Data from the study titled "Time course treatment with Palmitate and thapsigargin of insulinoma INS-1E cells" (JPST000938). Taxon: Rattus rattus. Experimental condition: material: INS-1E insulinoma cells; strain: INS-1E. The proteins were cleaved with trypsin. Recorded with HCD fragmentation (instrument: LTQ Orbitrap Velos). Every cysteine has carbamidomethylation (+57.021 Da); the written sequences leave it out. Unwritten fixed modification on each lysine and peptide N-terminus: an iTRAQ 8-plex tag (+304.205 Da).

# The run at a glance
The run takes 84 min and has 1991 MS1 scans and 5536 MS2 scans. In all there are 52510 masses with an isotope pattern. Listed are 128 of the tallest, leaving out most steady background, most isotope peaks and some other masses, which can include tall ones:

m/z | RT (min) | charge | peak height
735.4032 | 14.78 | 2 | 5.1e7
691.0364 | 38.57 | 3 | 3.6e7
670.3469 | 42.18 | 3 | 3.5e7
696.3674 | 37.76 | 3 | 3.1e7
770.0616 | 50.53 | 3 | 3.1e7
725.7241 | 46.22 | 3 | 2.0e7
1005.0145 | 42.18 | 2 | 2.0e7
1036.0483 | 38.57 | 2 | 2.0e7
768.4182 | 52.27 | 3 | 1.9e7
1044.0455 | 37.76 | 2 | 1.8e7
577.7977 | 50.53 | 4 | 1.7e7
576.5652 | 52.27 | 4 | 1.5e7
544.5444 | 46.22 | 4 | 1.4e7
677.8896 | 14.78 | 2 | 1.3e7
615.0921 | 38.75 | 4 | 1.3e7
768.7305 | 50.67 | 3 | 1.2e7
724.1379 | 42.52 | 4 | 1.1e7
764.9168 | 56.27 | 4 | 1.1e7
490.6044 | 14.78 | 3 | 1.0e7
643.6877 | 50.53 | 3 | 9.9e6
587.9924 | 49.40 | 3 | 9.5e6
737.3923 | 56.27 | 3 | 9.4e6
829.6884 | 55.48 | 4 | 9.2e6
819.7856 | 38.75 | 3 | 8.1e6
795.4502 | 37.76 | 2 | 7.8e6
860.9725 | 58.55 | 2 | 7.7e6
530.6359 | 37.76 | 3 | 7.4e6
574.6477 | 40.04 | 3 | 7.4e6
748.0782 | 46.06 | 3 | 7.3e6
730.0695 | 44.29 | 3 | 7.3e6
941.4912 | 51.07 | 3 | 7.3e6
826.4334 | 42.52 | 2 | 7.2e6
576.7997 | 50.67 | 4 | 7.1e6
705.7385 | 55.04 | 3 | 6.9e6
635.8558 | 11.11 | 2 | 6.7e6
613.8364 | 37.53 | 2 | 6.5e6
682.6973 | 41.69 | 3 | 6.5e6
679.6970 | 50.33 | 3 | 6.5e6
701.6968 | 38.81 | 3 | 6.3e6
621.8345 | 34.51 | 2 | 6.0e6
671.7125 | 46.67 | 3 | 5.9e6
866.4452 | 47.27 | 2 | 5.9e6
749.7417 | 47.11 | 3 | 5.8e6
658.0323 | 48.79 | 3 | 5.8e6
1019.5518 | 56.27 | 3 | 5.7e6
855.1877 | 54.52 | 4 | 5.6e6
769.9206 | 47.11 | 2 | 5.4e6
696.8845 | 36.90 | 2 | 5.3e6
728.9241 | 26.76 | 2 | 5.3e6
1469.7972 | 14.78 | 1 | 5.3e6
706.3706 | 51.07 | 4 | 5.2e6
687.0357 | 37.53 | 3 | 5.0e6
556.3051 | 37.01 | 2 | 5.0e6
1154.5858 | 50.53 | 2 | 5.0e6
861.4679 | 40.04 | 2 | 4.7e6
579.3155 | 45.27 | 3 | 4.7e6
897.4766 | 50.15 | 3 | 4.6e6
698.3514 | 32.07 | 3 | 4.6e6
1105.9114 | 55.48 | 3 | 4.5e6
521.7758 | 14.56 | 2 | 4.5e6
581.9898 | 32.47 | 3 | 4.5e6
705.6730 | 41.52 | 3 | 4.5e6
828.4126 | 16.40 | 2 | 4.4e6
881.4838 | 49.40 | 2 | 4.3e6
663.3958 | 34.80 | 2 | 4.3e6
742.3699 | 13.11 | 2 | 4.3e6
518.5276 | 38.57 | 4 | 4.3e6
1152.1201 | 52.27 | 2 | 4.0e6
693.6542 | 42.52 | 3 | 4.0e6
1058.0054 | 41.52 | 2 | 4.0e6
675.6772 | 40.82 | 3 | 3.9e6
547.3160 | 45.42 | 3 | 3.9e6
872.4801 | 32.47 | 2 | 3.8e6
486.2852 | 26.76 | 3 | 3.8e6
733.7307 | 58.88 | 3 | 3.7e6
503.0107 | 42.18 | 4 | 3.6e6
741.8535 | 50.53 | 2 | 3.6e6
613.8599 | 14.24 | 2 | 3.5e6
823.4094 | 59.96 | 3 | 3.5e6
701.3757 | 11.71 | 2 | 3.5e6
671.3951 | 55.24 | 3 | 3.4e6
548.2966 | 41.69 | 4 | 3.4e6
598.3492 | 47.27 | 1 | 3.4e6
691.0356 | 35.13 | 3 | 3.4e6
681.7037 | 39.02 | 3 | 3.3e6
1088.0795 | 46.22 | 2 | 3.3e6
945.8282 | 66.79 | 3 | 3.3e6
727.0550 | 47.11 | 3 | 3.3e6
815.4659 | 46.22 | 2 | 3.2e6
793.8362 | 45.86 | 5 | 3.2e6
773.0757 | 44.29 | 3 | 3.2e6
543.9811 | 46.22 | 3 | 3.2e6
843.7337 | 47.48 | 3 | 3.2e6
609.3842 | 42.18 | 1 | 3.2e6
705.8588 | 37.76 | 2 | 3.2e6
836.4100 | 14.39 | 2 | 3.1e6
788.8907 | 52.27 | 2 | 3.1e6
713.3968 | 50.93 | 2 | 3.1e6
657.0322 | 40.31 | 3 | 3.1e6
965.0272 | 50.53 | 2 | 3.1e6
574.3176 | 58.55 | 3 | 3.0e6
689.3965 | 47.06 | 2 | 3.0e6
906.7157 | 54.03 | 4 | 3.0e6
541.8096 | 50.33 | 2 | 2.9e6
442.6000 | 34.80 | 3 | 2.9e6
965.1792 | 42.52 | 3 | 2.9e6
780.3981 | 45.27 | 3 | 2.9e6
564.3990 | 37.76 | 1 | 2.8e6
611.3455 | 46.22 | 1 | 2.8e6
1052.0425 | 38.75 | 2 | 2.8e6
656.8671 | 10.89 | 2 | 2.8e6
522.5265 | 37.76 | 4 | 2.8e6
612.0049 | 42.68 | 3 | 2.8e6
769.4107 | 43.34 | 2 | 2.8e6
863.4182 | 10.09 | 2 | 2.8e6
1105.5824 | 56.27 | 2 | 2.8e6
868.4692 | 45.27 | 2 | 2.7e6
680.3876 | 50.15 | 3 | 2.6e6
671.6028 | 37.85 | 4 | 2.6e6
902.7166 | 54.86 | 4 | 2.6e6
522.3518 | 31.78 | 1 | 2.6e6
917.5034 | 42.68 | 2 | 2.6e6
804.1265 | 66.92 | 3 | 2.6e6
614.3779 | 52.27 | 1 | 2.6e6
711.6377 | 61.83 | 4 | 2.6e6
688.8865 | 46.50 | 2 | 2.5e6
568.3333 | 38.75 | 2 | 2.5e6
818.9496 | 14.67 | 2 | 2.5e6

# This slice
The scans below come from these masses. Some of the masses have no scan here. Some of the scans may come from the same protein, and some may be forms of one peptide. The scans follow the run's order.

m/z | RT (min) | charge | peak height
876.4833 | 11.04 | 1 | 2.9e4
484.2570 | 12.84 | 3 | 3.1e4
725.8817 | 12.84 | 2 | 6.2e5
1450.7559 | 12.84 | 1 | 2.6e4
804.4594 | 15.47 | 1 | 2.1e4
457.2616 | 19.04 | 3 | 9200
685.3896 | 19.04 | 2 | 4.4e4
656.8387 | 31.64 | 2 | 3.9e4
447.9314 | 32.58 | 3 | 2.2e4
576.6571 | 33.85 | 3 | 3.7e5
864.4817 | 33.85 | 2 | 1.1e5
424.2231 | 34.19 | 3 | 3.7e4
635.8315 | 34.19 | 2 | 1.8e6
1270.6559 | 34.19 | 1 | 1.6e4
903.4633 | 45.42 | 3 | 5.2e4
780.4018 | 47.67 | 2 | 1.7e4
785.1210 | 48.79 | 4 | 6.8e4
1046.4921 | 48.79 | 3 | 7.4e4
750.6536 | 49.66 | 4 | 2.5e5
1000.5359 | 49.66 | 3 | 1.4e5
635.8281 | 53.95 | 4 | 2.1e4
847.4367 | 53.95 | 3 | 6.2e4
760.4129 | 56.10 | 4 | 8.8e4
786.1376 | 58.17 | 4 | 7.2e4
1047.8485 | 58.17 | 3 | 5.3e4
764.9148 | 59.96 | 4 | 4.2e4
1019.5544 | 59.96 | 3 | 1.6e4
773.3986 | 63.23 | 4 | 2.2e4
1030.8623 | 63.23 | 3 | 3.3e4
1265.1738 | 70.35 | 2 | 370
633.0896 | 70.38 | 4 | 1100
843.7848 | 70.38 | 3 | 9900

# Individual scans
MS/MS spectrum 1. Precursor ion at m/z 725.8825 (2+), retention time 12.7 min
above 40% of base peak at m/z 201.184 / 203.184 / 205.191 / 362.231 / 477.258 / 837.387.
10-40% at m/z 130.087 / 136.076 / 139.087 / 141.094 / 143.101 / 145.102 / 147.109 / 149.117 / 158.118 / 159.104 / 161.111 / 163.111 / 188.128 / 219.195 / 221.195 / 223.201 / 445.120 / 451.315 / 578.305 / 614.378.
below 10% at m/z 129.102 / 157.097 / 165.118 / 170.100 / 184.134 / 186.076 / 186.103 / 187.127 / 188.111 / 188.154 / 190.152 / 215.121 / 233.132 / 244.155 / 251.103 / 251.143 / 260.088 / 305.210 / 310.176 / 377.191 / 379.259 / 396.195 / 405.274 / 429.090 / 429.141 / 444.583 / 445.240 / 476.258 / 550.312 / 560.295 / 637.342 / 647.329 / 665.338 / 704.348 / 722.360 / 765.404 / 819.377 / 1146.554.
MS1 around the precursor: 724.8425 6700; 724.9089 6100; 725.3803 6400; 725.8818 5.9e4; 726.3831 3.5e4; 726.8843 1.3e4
Fragment ions: 451.315 (y1 +K), 614.378 (y2 +Y), 362.231 (b1 +G), 477.258 (b2 +D), 578.305 (b3 +T), 665.338 (b4 +S), 722.360 (b5 +G), 837.387 (b6 +D), 560.295 (b3-H2O), 647.329 (b4-H2O), 704.348 (b5-H2O), 819.377 (b6-H2O), 550.312 (a3), 637.342 (a4), 260.088 (int(SGD)), 136.076 (Imm-Y), 305.210 (intact tag)
Peptide matches: {"GDTSGDYK": "99%"}
From: Annexin A5 (Anxa5, P14668, Rattus norvegicus)

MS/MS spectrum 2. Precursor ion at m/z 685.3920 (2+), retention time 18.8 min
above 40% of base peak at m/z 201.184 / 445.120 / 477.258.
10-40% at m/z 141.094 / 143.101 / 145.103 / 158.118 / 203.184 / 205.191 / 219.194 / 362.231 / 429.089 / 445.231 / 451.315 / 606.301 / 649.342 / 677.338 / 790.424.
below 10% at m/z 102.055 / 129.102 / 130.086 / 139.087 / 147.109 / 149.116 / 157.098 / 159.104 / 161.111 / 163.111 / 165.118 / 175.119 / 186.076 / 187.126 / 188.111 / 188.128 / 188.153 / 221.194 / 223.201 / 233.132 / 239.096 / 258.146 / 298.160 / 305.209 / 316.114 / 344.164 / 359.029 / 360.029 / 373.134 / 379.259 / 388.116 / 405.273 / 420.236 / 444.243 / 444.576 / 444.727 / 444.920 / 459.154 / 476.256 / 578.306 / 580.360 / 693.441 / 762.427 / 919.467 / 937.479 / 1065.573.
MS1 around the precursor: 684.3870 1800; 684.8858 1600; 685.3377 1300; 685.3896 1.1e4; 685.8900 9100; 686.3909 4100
Fragment ions: 451.315 (y1 +K), 580.360 (y2 +E), 693.441 (y3 +L), 362.231 (b1 +G), 477.258 (b2 +D), 606.301 (b3 +E), 677.338 (b4 +A), 790.424 (b5 +L), 919.467 (b6 +E), 578.306 (a3), 649.342 (a4), 762.427 (a5), 316.114 (int(DEA)), 102.055 (Imm-E), 305.209 (intact tag)
Peptide matches: {"GDEALEK": "50%", "GDEAIEK": "50%"}
Leucine and isoleucine cannot be told apart here.
From: Actin-related protein 3 (Actr3, Q4V7C7, Rattus norvegicus)

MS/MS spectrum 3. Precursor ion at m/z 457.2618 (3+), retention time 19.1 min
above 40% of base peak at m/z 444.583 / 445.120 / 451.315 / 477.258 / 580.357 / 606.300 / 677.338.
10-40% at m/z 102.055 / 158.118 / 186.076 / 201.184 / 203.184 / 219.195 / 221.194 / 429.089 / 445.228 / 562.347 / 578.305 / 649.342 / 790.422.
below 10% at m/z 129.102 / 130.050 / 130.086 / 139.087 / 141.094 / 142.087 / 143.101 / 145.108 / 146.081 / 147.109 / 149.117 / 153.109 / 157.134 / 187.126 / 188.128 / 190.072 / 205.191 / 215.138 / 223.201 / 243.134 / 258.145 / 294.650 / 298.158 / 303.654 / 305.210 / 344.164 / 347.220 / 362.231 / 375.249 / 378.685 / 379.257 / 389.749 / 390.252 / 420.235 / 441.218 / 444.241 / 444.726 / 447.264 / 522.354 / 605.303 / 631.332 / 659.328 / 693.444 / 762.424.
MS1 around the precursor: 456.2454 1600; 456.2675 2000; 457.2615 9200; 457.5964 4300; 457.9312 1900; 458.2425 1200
Fragment ions: 451.315 (y1 +K), 580.357 (y2 +E), 693.444 (y3 +L), 347.220 (y3^2), 447.264 (y5^2 +EA), 362.231 (b1 +G), 477.258 (b2 +D), 606.300 (b3 +E), 677.338 (b4 +A), 790.422 (b5 +L), 562.347 (y2-H2O), 659.328 (b4-H2O), 578.305 (a3), 649.342 (a4), 762.424 (a5), 215.138 (int(LE-CO)), 243.134 (int(LE)), 102.055 (Imm-E), 305.210 (intact tag)
Peptide matches: {"GDEALEK": "50%", "GDEAIEK": "50%"}
Leucine and isoleucine cannot be told apart here.
From: Actin-related protein 3 (Actr3, Q4V7C7, Rattus norvegicus)

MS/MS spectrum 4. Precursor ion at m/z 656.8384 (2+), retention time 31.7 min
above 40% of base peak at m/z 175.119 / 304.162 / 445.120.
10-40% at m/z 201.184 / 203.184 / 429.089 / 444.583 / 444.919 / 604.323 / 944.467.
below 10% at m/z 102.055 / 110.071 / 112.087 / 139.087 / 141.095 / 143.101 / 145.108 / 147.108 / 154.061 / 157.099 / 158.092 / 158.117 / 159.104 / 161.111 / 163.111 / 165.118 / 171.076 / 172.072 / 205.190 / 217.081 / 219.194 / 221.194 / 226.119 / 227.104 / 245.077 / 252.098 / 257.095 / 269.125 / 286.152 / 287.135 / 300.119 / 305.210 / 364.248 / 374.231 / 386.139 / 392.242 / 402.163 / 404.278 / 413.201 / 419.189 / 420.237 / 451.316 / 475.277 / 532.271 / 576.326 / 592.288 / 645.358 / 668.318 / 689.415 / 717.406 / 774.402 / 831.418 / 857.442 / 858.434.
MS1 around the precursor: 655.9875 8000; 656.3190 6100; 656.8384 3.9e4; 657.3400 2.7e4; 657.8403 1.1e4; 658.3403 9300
Fragment ions: 175.119 (y1 +R), 304.162 (y2 +E), 419.189 (y3 +D), 532.271 (y4 +L), 645.358 (y5 +L), 774.402 (y6 +E), 392.242 (b1 +S), 668.318 (b3 +M(+15.99)E), 158.092 (y1-NH3), 286.152 (y2-H2O), 287.135 (y2-NH3), 402.163 (y3-NH3), 857.442 (y7-CH4SO), 475.277 (b2-CH4SO), 604.323 (b3-CH4SO), 717.406 (b4-CH4SO), 364.248 (a1), 102.055 (Imm-E), 112.087 (Imm-R-NH3), 305.210 (intact tag), 858.434 (y7-CH4SO 13C)
Peptide matches: {"SM(+15.99)ELLDER": "99%"}
From: P-type phospholipid transporter (Abca1, A0A8I5ZLK5, Rattus norvegicus)

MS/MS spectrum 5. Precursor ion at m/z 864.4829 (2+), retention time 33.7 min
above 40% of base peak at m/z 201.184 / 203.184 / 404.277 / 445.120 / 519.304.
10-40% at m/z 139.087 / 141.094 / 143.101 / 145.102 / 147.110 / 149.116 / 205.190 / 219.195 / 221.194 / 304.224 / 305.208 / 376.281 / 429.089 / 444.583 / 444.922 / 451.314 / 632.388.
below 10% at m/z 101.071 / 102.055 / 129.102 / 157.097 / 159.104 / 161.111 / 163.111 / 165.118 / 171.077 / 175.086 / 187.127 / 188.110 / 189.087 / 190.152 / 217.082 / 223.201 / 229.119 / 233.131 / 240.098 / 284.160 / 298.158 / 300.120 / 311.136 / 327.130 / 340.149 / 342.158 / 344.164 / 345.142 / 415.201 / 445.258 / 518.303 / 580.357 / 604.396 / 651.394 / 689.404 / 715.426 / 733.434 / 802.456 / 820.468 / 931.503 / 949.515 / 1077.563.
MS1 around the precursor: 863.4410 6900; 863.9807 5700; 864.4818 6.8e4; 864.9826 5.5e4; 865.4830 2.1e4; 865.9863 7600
Fragment ions: 451.314 (y1 +K), 580.357 (y2 +E), 651.394 (y3 +A), 404.277 (b1 +V), 519.304 (b2 +D), 632.388 (b3 +L), 733.434 (b4 +T), 820.468 (b5 +S), 949.515 (b6 +E), 1077.563 (b7 +Q), 715.426 (b4-H2O), 802.456 (b5-H2O), 931.503 (b6-H2O), 376.281 (a1), 604.396 (a3), 327.130 (int(SEQ-H2O)), 345.142 (int(SEQ)), 101.071 (Imm-Q), 102.055 (Imm-E), 305.208 (intact tag)
Peptide matches: {"VDLTSEQAEK": "99%"}
From: Family with sequence similarity 98, member B (Fam98b, D4AE02, Rattus norvegicus)

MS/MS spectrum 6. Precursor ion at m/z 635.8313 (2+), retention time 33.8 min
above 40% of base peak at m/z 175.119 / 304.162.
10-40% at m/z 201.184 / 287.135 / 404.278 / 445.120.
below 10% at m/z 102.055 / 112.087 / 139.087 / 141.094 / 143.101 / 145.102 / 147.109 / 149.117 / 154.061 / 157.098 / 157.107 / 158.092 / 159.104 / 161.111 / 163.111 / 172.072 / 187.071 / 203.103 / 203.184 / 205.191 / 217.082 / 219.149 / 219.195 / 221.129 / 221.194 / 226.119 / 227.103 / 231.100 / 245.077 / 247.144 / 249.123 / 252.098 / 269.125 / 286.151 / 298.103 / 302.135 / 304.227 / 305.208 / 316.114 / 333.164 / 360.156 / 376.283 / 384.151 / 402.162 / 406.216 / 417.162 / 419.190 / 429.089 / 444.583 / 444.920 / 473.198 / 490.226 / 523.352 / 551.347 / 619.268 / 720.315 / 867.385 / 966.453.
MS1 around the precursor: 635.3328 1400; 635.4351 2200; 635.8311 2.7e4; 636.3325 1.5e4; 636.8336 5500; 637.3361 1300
Fragment ions: 175.119 (y1 +R), 304.162 (y2 +E), 419.190 (y3 +D), 490.226 (y4 +A), 619.268 (y5 +E), 720.315 (y6 +T), 867.385 (y7 +F), 404.278 (b1 +V), 551.347 (b2 +F), 157.107 (y1-H2O), 158.092 (y1-NH3), 286.151 (y2-H2O), 287.135 (y2-NH3), 402.162 (y3-NH3), 473.198 (y4-NH3), 376.283 (a1), 523.352 (a2), 187.071 (int(AD)), 203.103 (int(TE-CO)), 217.082 (int(DE-CO)), 221.129 (int(FT-CO)), 231.100 (int(TE)), 245.077 (int(DE)), 249.123 (int(FT)), 298.103 (int(EAD-H2O)), 302.135 (int(TEA)), 316.114 (int(EAD)), 417.162 (int(TEAD)), 102.055 (Imm-E), 112.087 (Imm-R-NH3), 305.208 (intact tag)
Peptide matches: {"VFTEADER": "99%"}
From: Phospholipase A-2-activating protein (Plaa, P54319, Rattus norvegicus)

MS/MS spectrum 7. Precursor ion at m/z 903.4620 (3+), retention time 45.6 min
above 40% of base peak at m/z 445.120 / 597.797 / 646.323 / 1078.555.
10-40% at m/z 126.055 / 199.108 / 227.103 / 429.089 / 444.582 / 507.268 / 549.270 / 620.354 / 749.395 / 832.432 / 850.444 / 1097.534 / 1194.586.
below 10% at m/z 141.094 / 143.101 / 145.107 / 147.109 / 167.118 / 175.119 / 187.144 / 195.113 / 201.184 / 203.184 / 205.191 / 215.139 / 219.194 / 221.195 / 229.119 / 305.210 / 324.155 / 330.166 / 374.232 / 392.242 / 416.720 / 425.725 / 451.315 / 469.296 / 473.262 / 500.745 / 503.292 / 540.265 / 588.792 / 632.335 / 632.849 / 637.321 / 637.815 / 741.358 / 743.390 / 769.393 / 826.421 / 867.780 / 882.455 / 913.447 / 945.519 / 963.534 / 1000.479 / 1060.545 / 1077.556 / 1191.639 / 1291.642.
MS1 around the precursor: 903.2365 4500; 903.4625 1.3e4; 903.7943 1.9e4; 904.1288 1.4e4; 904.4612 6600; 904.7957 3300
Fragment ions: 175.119 (y1 +R), 503.292 (y4 +SQL), 632.335 (y5 +E), 769.393 (y6 +H), 826.421 (y7 +G), 913.447 (y8 +S), 1000.479 (y9 +S), 500.745 (y9^2), 1097.534 (y10 +P), 549.270 (y10^2), 1194.586 (y11 +P), 597.797 (y11^2), 1291.642 (y12 +P), 646.323 (y12^2), 392.242 (b1 +S), 507.268 (b2 +D), 620.354 (b3 +I), 749.395 (b4 +E), 850.444 (b5 +T), 963.534 (b6 +L), 1078.555 (b7 +D), 1191.639 (b8 +I), 540.265 (y10-H2O^2), 588.792 (y11-H2O^2), 637.321 (y12-H2O^2), 637.815 (y12-NH3^2), 832.432 (b5-H2O), 945.519 (b6-H2O), 1060.545 (b7-H2O), 167.118 (int(PP-CO)), 187.144 (int(TL-CO)), 195.113 (int(PP)), 199.108 (int(PE-CO)), 215.139 (int(TL)), 227.103 (int(PE)), 229.119 (int(DI)), 324.155 (int(PEP)), 330.166 (int(TLD)), 305.210 (intact tag)
Peptide matches: {"SDIETLDIPEPPPSSGHESQLR": "99%"}
From: Ubiquitin domain containing 2 (Ubtd2, F1LVF9, Rattus norvegicus)

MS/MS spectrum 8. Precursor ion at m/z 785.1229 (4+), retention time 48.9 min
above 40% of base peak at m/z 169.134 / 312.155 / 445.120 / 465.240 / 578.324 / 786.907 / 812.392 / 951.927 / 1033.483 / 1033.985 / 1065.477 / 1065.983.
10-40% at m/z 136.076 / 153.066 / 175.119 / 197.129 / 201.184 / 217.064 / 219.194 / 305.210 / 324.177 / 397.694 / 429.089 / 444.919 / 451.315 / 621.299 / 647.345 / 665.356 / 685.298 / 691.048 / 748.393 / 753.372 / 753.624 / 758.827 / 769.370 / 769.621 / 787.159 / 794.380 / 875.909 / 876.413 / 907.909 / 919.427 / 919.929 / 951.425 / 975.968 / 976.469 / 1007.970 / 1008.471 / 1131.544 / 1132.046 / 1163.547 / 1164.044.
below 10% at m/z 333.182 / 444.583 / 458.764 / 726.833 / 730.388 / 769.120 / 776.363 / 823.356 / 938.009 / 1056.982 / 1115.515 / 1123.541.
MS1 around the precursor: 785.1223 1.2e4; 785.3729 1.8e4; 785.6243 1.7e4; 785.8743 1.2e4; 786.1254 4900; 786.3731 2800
Fragment ions: 175.119 (y1 +R), 685.298 (y5), 758.827 (y13^2), 907.909 (y16^2 +GLQ), 951.425 (y17^2 +S), 1007.970 (y18^2 +I), 1065.477 (y19^2 +D), 1163.547 (y21^2 +PV), 465.240 (b1 +C), 578.324 (b2 +I), 665.356 (b3 +S), 812.392 (b4 +M(+15.99)), 1123.541 (b7 +PVD), 621.299 (y5-CH4SO), 726.833 (y13-CH4SO^2), 875.909 (y16-CH4SO^2), 919.427 (y17-CH4SO^2), 975.968 (y18-CH4SO^2), 1033.483 (y19-CH4SO^2), 1131.544 (y21-CH4SO^2), 647.345 (b3-H2O), 748.393 (b4-CH4SO), 794.380 (b4-H2O), 769.120 (precursor-CH4SO^4), 312.155 (int(PVD)), 136.076 (Imm-Y), 305.210 (intact tag), 769.370 (precursor-CH4SO^4 13C), 769.621 (precursor-CH4SO^4 13C2), 876.413 (y16-CH4SO^2 13C), 919.929 (y17-CH4SO^2 13C), 951.927 (y17^2 13C), 976.469 (y18-CH4SO^2 13C), 1008.471 (y18^2 13C), 1033.985 (y19-CH4SO^2 13C), 1065.983 (y19^2 13C), 1132.046 (y21-CH4SO^2 13C), 1164.044 (y21^2 13C)
Peptide matches: {"CISM(+15.99)PVDISGLQGGPRSDFDM(+15.99)AYER": "90%"}
From: Patatin-like phospholipase domain containing 6 (Pnpla6, M0R715, Rattus norvegicus)

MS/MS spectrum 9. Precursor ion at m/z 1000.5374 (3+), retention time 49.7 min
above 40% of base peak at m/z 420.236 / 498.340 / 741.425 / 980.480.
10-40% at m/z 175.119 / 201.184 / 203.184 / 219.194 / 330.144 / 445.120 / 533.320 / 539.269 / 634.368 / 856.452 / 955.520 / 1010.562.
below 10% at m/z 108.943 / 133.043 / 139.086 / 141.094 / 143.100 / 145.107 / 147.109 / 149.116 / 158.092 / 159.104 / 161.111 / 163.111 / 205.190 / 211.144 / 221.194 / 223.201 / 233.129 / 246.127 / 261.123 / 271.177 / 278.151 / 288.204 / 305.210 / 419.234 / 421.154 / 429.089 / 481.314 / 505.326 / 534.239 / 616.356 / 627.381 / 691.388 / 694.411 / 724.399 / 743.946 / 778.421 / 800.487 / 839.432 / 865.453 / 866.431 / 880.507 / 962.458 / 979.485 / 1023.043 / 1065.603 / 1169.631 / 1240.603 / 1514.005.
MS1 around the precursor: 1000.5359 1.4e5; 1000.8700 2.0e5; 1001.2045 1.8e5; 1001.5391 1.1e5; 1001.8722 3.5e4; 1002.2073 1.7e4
Fragment ions: 175.119 (y1 +R), 288.204 (y2 +I), 498.340 (y4 +PI), 627.381 (y5 +E), 741.425 (y6 +N), 856.452 (y7 +D), 955.520 (y8 +V), 694.411 (y9^2 +K), 743.946 (y10^2 +V), 800.487 (y11^2 +I), 880.507 (y12^2 +C), 1010.562 (y14^2 +PY), 420.236 (b1 +D), 533.320 (b2 +I), 634.368 (b3 +T), 691.388 (b4 +G), 778.421 (b5 +S), 865.453 (b6 +S), 980.480 (b7 +D), 1240.603 (b9 +PY), 1023.043 (b13^2), 158.092 (y1-NH3), 271.177 (y2-NH3), 481.314 (y4-NH3), 724.399 (y6-NH3), 839.432 (y7-NH3), 616.356 (b3-H2O), 505.326 (a2), 211.144 (int(PI)), 233.129 (int(PY-CO)), 261.123 (int(PY)), 421.154 (int(PYC)), 534.239 (int(PYCI)), 1065.603 (int(PYCIVK)), 133.043 (Imm-C(cam)), 305.210 (intact tag)
Peptide matches: {"DITGSSDPYCIVKVDNEPIIR": "99%"}
From: RAS p21 protein activator 4 (Rasa4, D3ZQH9, Rattus norvegicus)

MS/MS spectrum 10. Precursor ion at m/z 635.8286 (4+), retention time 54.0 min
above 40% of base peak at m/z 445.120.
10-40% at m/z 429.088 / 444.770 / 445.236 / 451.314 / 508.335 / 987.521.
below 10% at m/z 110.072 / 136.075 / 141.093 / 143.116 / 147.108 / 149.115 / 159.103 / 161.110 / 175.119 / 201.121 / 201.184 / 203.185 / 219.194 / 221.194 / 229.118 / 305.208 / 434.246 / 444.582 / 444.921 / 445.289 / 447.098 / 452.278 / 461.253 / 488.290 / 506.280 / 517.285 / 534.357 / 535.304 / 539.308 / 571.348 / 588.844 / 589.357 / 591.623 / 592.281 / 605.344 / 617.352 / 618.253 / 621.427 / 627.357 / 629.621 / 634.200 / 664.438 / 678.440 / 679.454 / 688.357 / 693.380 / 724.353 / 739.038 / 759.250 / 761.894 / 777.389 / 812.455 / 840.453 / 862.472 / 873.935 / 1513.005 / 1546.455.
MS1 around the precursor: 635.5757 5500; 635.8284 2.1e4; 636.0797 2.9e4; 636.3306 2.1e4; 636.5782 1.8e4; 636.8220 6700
Fragment ions: 451.314 (y1 +K), 508.335 (y2 +G), 621.427 (y3 +L), 678.440 (y4 +G), 777.389 (y13^2), 452.278 (b1 +F), 539.308 (b2 +S), 693.380 (b4 +PG), 840.453 (b5 +F), 987.521 (b6 +F), 812.455 (a5), 305.208 (intact tag), 679.454 (y4 13C)
Peptide matches: {"FSPGFFPGTGDM(+15.99)SDVGLGK": "99%"}
From: Histone deacetylase 8 (Hdac8, B1WC68, Rattus norvegicus)

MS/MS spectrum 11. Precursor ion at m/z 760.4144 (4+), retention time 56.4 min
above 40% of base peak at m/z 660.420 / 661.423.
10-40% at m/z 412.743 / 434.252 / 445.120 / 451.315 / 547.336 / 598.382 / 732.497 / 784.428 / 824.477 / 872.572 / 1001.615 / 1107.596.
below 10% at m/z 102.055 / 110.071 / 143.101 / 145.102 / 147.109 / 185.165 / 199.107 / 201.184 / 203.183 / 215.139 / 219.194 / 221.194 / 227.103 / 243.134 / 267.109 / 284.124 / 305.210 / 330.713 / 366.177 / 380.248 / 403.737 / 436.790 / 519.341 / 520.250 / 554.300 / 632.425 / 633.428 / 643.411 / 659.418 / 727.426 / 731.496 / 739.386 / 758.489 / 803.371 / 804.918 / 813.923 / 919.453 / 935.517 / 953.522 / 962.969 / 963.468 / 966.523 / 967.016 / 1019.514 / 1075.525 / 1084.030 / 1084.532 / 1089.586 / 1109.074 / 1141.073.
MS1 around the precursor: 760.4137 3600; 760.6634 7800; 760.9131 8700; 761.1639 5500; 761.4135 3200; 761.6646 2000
Fragment ions: 451.315 (y1 +K), 598.382 (y2 +F), 727.426 (y3 +E), 824.477 (y4 +P), 412.743 (y4^2), 953.522 (y5 +E), 1107.596 (y7 +PG), 554.300 (y7^2), 813.923 (y12^2), 919.453 (y14^2 +D(-18.01)N), 962.969 (y15^2 +S), 1019.514 (y16^2 +L), 1084.030 (y17^2 +E), 434.252 (b1 +E), 547.336 (b2 +L), 660.420 (b3 +L), 872.572 (b5 +VI), 1001.615 (b6 +E), 966.523 (b15^2), 403.737 (y4-H2O^2), 935.517 (y5-H2O), 1089.586 (y7-H2O), 804.918 (y12-H2O^2), 1075.525 (y17-NH3^2), 519.341 (a2), 632.425 (a3), 199.107 (int(EP-CO)), 215.139 (int(IE-CO)), 227.103 (int(EP)), 243.134 (int(IE)), 267.109 (int(HE)), 284.124 (int(EPG)), 366.177 (int(VHE)), 520.250 (int(PGVHE)), 102.055 (Imm-E), 110.071 (Imm-H), 305.210 (intact tag), 963.468 (y15^2 13C), 967.016 (b15^2 13C), 1084.532 (y17^2 13C)
Peptide matches: {"ELLVIELSD(-18.01)NPGVHEPGEPEFK": "50%", "ELLVIELSDNPGVHE(-18.01)PGEPEFK": "25%", "ELLVIELS(-18.01)DNPGVHEPGEPEFK": "10%"}
The site of the modification is ambiguous.
From: Carboxypeptidase E (Cpe, P15087, Rattus norvegicus)

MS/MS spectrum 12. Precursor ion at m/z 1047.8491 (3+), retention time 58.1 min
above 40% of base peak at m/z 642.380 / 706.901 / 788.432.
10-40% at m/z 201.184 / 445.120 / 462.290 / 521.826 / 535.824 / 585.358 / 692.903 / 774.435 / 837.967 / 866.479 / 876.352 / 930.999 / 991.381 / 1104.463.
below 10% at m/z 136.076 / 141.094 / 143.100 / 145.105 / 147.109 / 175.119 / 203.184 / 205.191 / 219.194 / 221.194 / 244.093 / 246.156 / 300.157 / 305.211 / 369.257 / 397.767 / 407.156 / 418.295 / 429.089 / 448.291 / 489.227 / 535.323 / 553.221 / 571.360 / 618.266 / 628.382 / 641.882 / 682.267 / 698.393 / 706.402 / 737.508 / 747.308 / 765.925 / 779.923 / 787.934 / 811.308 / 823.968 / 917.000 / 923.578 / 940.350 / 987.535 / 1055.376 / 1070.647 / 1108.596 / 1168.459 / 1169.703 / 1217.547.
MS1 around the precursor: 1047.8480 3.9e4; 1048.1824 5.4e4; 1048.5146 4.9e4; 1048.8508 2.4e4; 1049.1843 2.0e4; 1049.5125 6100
Fragment ions: 175.119 (y1 +R), 246.156 (y2 +A), 553.221 (y4 +CM(+15.99)), 682.267 (y5 +E), 811.308 (y6 +E), 940.350 (y7 +E), 1055.376 (y8 +D), 1168.459 (y9 +I), 737.508 (b1 +K), 369.257 (b1^2), 397.767 (b2^2 +G), 923.578 (b3 +E), 462.290 (b3^2), 1070.647 (b4 +F), 535.824 (b4^2), 1169.703 (b5 +V), 585.358 (b5^2), 642.380 (b6^2 +N), 706.901 (b7^2 +E), 788.432 (b8^2 +Y), 837.967 (b9^2 +V), 866.479 (b10^2 +G), 930.999 (b11^2 +E), 987.535 (b12^2 +L), 489.227 (y4-CH4SO), 618.266 (y5-CH4SO), 747.308 (y6-CH4SO), 876.352 (y7-CH4SO), 991.381 (y8-CH4SO), 1104.463 (y9-CH4SO), 1217.547 (y10-CH4SO), 698.393 (b7-NH3^2), 779.923 (b8-NH3^2), 244.093 (int(NE)), 300.157 (int(GEL)), 407.156 (int(NEY)), 136.076 (Imm-Y), 305.211 (intact tag)
Peptide matches: {"KGEFVNEYVGELIDEEECM(+15.99)AR": "99%"}
From: Nuclear receptor binding SET domain protein 2 (Nsd2, D4A9J4, Rattus norvegicus)

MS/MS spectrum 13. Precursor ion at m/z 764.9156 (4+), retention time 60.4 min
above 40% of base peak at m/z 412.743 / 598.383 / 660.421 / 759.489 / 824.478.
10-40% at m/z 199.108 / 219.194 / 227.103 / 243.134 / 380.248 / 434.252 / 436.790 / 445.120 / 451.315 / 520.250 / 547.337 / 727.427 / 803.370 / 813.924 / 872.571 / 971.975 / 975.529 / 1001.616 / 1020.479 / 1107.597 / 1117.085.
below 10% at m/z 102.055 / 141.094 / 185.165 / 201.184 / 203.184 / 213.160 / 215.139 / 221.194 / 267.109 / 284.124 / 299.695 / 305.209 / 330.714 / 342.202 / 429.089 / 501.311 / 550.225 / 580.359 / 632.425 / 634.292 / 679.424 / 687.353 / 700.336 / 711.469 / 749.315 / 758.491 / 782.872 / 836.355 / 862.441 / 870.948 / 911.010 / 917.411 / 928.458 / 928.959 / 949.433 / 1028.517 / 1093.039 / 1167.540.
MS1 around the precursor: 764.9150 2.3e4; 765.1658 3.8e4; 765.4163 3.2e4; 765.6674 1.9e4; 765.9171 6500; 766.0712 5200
Fragment ions: 451.315 (y1 +K), 598.383 (y2 +F), 299.695 (y2^2), 727.427 (y3 +E), 824.478 (y4 +P), 412.743 (y4^2), 1107.597 (y7 +PGE), 687.353 (y9^2 +HE), 813.924 (y12^2 +PGV), 870.948 (y13^2 +N), 928.458 (y14^2 +D), 971.975 (y15^2 +S), 1028.517 (y16^2 +L), 1093.039 (y17^2 +E), 434.252 (b1 +E), 547.337 (b2 +L), 660.421 (b3 +L), 759.489 (b4 +V), 872.571 (b5 +I), 1001.616 (b6 +E), 911.010 (b14^2), 975.529 (b15^2 +E), 1117.085 (b18^2 +PGE), 862.441 (y13-NH3^2), 632.425 (a3), 185.165 (int(LV-CO)), 199.108 (int(EP-CO)), 213.160 (int(LV)), 215.139 (int(IE-CO)), 227.103 (int(EP)), 243.134 (int(IE)), 267.109 (int(HE)), 284.124 (int(EPG)), 342.202 (int(VIE)), 520.250 (int(PGVHE)), 102.055 (Imm-E), 305.209 (intact tag), 928.959 (y14^2 13C)
Peptide matches: {"ELLVIELSDNPGVHEPGEPEFK": "99%"}
From: Carboxypeptidase E (Cpe, P15087, Rattus norvegicus)

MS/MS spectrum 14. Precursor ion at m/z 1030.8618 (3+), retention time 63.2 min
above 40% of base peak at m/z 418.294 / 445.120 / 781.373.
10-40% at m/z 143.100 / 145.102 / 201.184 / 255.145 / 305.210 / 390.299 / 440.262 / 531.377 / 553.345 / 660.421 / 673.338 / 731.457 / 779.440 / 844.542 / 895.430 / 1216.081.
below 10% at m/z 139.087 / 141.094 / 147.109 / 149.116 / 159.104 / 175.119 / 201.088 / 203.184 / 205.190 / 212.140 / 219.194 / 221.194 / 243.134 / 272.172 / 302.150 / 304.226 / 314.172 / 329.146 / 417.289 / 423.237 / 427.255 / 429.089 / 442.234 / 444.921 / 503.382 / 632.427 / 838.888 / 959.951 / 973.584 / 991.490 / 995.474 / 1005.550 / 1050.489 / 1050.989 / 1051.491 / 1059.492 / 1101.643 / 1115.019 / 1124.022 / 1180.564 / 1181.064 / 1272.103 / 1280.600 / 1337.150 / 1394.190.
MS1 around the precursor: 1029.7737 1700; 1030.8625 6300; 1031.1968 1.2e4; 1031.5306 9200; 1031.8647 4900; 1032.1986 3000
Fragment ions: 175.119 (y1 +R), 272.172 (y2 +P), 440.262 (y4 +PA), 553.345 (y5 +L), 779.440 (y7 +PE), 673.338 (y11^2), 781.373 (y13^2 +SE), 838.888 (y14^2 +D), 895.430 (y15^2 +L), 959.951 (y16^2 +E), 995.474 (y17^2 +A), 1059.492 (y18^2 +Q), 1124.022 (y19^2 +E), 1180.564 (y20^2 +I), 1216.081 (y21^2 +A), 1280.600 (y22^2 +E), 1337.150 (y23^2 +I), 418.294 (b1 +L), 531.377 (b2 +I), 660.421 (b3 +E), 731.457 (b4 +A), 844.542 (b5 +I), 973.584 (b6 +E), 1101.643 (b7 +Q), 255.145 (y2-NH3), 423.237 (y4-NH3), 1005.550 (y9-NH3), 1050.489 (y18-H2O^2), 1050.989 (y18-NH3^2), 1115.019 (y19-H2O^2), 390.299 (a1), 503.382 (a2), 632.427 (a3), 201.088 (int(EA)), 243.134 (int(IE)), 314.172 (int(IEA)), 329.146 (int(EQA)), 427.255 (int(IEAI)), 442.234 (int(AIEQ)), 305.210 (intact tag), 1051.491 (y18-NH3^2 13C), 1181.064 (y20^2 13C)
Peptide matches: {"LIEAIEQAELDSECYSRPELPAPR": "99%"}
From: Phosphatidylinositol 3-kinase regulatory subunit beta (Pik3r2, A6KA00, Rattus norvegicus)

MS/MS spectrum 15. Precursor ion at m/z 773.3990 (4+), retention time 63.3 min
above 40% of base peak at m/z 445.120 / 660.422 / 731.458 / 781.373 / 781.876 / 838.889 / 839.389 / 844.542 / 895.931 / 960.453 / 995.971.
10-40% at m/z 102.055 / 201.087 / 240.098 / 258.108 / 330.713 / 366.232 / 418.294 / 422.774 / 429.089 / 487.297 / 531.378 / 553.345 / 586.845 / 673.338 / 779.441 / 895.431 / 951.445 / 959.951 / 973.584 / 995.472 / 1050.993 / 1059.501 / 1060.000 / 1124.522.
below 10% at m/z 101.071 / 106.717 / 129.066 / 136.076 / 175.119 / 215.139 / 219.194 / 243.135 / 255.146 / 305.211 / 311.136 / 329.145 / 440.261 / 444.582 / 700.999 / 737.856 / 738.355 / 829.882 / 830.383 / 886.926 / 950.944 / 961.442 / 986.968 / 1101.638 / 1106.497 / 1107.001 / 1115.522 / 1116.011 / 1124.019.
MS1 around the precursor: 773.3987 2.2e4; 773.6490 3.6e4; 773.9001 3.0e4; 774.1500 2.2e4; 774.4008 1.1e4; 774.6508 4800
Same neutral mass as scan 14, in a different charge state and at about the same time. The peaks in common include that scan's y11^2, y13^2, y14^2, y15^2, y16^2, y17^2, y18^2 and y19^2.
Fragment ions: 175.119 (y1 +R), 440.261 (y4 +PAP), 553.345 (y5 +L), 779.441 (y7 +PE), 673.338 (y11^2), 737.856 (y12^2 +E), 781.373 (y13^2 +S), 838.889 (y14^2 +D), 895.431 (y15^2 +L), 959.951 (y16^2 +E), 995.472 (y17^2 +A), 1059.501 (y18^2 +Q), 1124.019 (y19^2 +E), 418.294 (b1 +L), 531.378 (b2 +I), 660.422 (b3 +E), 731.458 (b4 +A), 844.542 (b5 +I), 973.584 (b6 +E), 1101.638 (b7 +Q), 255.146 (y2-NH3), 829.882 (y14-H2O^2), 830.383 (y14-NH3^2), 886.926 (y15-NH3^2), 950.944 (y16-H2O^2), 951.445 (y16-NH3^2), 986.968 (y17-NH3^2), 1050.993 (y18-NH3^2), 201.087 (int(EA)), 215.139 (int(IE-CO)), 240.098 (int(EQ-H2O)), 243.135 (int(IE)), 258.108 (int(EQ)), 311.136 (int(EQA-H2O)), 329.145 (int(EQA)), 101.071 (Imm-Q), 102.055 (Imm-E), 136.076 (Imm-Y), 305.211 (intact tag), 738.355 (y12^2 13C), 781.876 (y13^2 13C), 839.389 (y14^2 13C), 895.931 (y15^2 13C), 960.453 (y16^2 13C), 995.971 (y17^2 13C), 1060.000 (y18^2 13C), 1124.522 (y19^2 13C)
Peptide matches: {"LIEAIEQAELDSECYSRPELPAPR": "99%"}
From: Phosphatidylinositol 3-kinase regulatory subunit beta (Pik3r2, A6KA00, Rattus norvegicus)

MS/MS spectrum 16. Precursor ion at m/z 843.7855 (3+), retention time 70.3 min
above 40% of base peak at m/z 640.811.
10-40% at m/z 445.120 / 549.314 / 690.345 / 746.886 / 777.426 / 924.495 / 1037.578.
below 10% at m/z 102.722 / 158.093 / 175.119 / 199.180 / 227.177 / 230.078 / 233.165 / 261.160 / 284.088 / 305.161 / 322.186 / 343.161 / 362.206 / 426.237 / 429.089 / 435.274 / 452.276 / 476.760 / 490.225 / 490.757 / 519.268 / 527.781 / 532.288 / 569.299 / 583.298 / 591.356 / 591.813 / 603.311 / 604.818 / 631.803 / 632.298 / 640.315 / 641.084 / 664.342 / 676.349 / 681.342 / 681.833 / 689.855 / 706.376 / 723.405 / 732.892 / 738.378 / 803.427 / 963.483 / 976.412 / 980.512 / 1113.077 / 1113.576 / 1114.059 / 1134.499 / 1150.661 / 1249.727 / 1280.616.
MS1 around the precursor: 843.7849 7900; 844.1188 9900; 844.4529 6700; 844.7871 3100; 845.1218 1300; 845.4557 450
Fragment ions: 175.119 (y1 +R), 322.186 (y2 +F), 435.274 (y3 +I), 549.314 (y4 +N), 664.342 (y5 +D), 777.426 (y6 +I), 924.495 (y7 +F), 1037.578 (y8 +L), 1150.661 (y9 +L), 1249.727 (y10 +V), 452.276 (b1 +F), 723.405 (b3 +RD), 362.206 (b3^2), 426.237 (b4^2 +Q), 980.512 (b5 +E), 490.757 (b5^2), 519.268 (b6^2 +G), 583.298 (b7^2 +Q), 1280.616 (b8 +D), 640.811 (b8^2), 690.345 (b9^2 +V), 746.886 (b10^2 +L), 803.427 (b11^2 +L), 158.093 (y1-NH3), 305.161 (y2-NH3), 532.288 (y4-NH3), 591.356 (b2-NH3), 706.376 (b3-NH3), 963.483 (b5-NH3), 631.803 (b8-H2O^2), 632.298 (b8-NH3^2), 681.342 (b9-H2O^2), 681.833 (b9-NH3^2), 738.378 (b10-NH3^2), 199.180 (int(LL-CO)), 227.177 (int(LL)), 230.078 (int(DN)), 233.165 (int(LF-CO)), 261.160 (int(LF)), 343.161 (int(QDV)), 490.225 (int(FIDN))
Peptide matches: {"FRDQEGQDVLLFIDNIFR": "99%"}
From: ATP synthase F(1) complex catalytic subunit beta, mitochondrial (Atp5f1b, P10719, Rattus norvegicus)

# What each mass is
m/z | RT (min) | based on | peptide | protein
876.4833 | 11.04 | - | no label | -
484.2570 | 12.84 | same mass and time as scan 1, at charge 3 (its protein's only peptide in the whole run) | GDTSGDYK | Anxa5 (rests on one peptide)
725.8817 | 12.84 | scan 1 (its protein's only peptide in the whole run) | GDTSGDYK | Anxa5 (rests on one peptide)
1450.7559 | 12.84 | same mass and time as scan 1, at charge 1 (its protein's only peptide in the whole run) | GDTSGDYK | Anxa5 (rests on one peptide)
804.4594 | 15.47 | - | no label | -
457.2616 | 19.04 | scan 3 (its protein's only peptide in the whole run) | GDEALEK (I or L uncertain) | Actr3 (rests on one peptide)
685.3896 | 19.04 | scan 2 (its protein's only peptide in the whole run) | GDEALEK (I or L uncertain) | Actr3 (rests on one peptide)
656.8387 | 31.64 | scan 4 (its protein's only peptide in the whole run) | SM(+15.99)ELLDER | Abca1 (rests on one peptide)
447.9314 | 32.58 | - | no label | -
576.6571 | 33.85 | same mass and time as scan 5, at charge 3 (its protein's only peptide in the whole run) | VDLTSEQAEK | Fam98b (rests on one peptide)
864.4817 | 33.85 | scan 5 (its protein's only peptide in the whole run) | VDLTSEQAEK | Fam98b (rests on one peptide)
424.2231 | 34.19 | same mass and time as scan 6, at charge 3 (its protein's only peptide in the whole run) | VFTEADER | Plaa (rests on one peptide)
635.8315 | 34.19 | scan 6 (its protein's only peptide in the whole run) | VFTEADER | Plaa (rests on one peptide)
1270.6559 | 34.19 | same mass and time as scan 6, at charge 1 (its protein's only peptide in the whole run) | VFTEADER | Plaa (rests on one peptide)
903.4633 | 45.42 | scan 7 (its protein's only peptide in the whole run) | SDIETLDIPEPPPSSGHESQLR | Ubtd2 (rests on one peptide)
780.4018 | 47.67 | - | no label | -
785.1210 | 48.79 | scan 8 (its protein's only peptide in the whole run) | CISM(+15.99)PVDISGLQGGPRSDFDM(+15.99)AYER | Pnpla6 (rests on one peptide)
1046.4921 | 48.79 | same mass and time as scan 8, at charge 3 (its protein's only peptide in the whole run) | CISM(+15.99)PVDISGLQGGPRSDFDM(+15.99)AYER | Pnpla6 (rests on one peptide)
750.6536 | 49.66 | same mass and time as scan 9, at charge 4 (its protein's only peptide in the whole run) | DITGSSDPYCIVKVDNEPIIR | Rasa4 (rests on one peptide)
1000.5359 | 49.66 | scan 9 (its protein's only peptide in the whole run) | DITGSSDPYCIVKVDNEPIIR | Rasa4 (rests on one peptide)
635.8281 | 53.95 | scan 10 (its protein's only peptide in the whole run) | FSPGFFPGTGDM(+15.99)SDVGLGK | Hdac8 (rests on one peptide)
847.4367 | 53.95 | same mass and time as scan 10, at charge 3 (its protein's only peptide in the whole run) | FSPGFFPGTGDM(+15.99)SDVGLGK | Hdac8 (rests on one peptide)
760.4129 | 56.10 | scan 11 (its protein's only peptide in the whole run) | ELLVIELSD(-18.01)NPGVHEPGEPEFK (site uncertain) | Cpe (rests on one peptide)
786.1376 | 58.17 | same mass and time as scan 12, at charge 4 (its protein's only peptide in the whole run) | KGEFVNEYVGELIDEEECM(+15.99)AR | Nsd2 (rests on one peptide)
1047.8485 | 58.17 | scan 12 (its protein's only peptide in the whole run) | KGEFVNEYVGELIDEEECM(+15.99)AR | Nsd2 (rests on one peptide)
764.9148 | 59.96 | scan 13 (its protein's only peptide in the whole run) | ELLVIELSDNPGVHEPGEPEFK | Cpe (rests on one peptide)
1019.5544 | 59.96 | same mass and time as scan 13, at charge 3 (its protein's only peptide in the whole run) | ELLVIELSDNPGVHEPGEPEFK | Cpe (rests on one peptide)
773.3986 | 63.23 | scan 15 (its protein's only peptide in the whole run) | LIEAIEQAELDSECYSRPELPAPR | Pik3r2 (rests on one peptide)
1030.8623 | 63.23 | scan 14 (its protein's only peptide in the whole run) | LIEAIEQAELDSECYSRPELPAPR | Pik3r2 (rests on one peptide)
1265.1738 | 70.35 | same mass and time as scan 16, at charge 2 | FRDQEGQDVLLFIDNIFR | Atp5f1b
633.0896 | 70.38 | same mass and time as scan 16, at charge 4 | FRDQEGQDVLLFIDNIFR | Atp5f1b
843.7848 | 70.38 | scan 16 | FRDQEGQDVLLFIDNIFR | Atp5f1b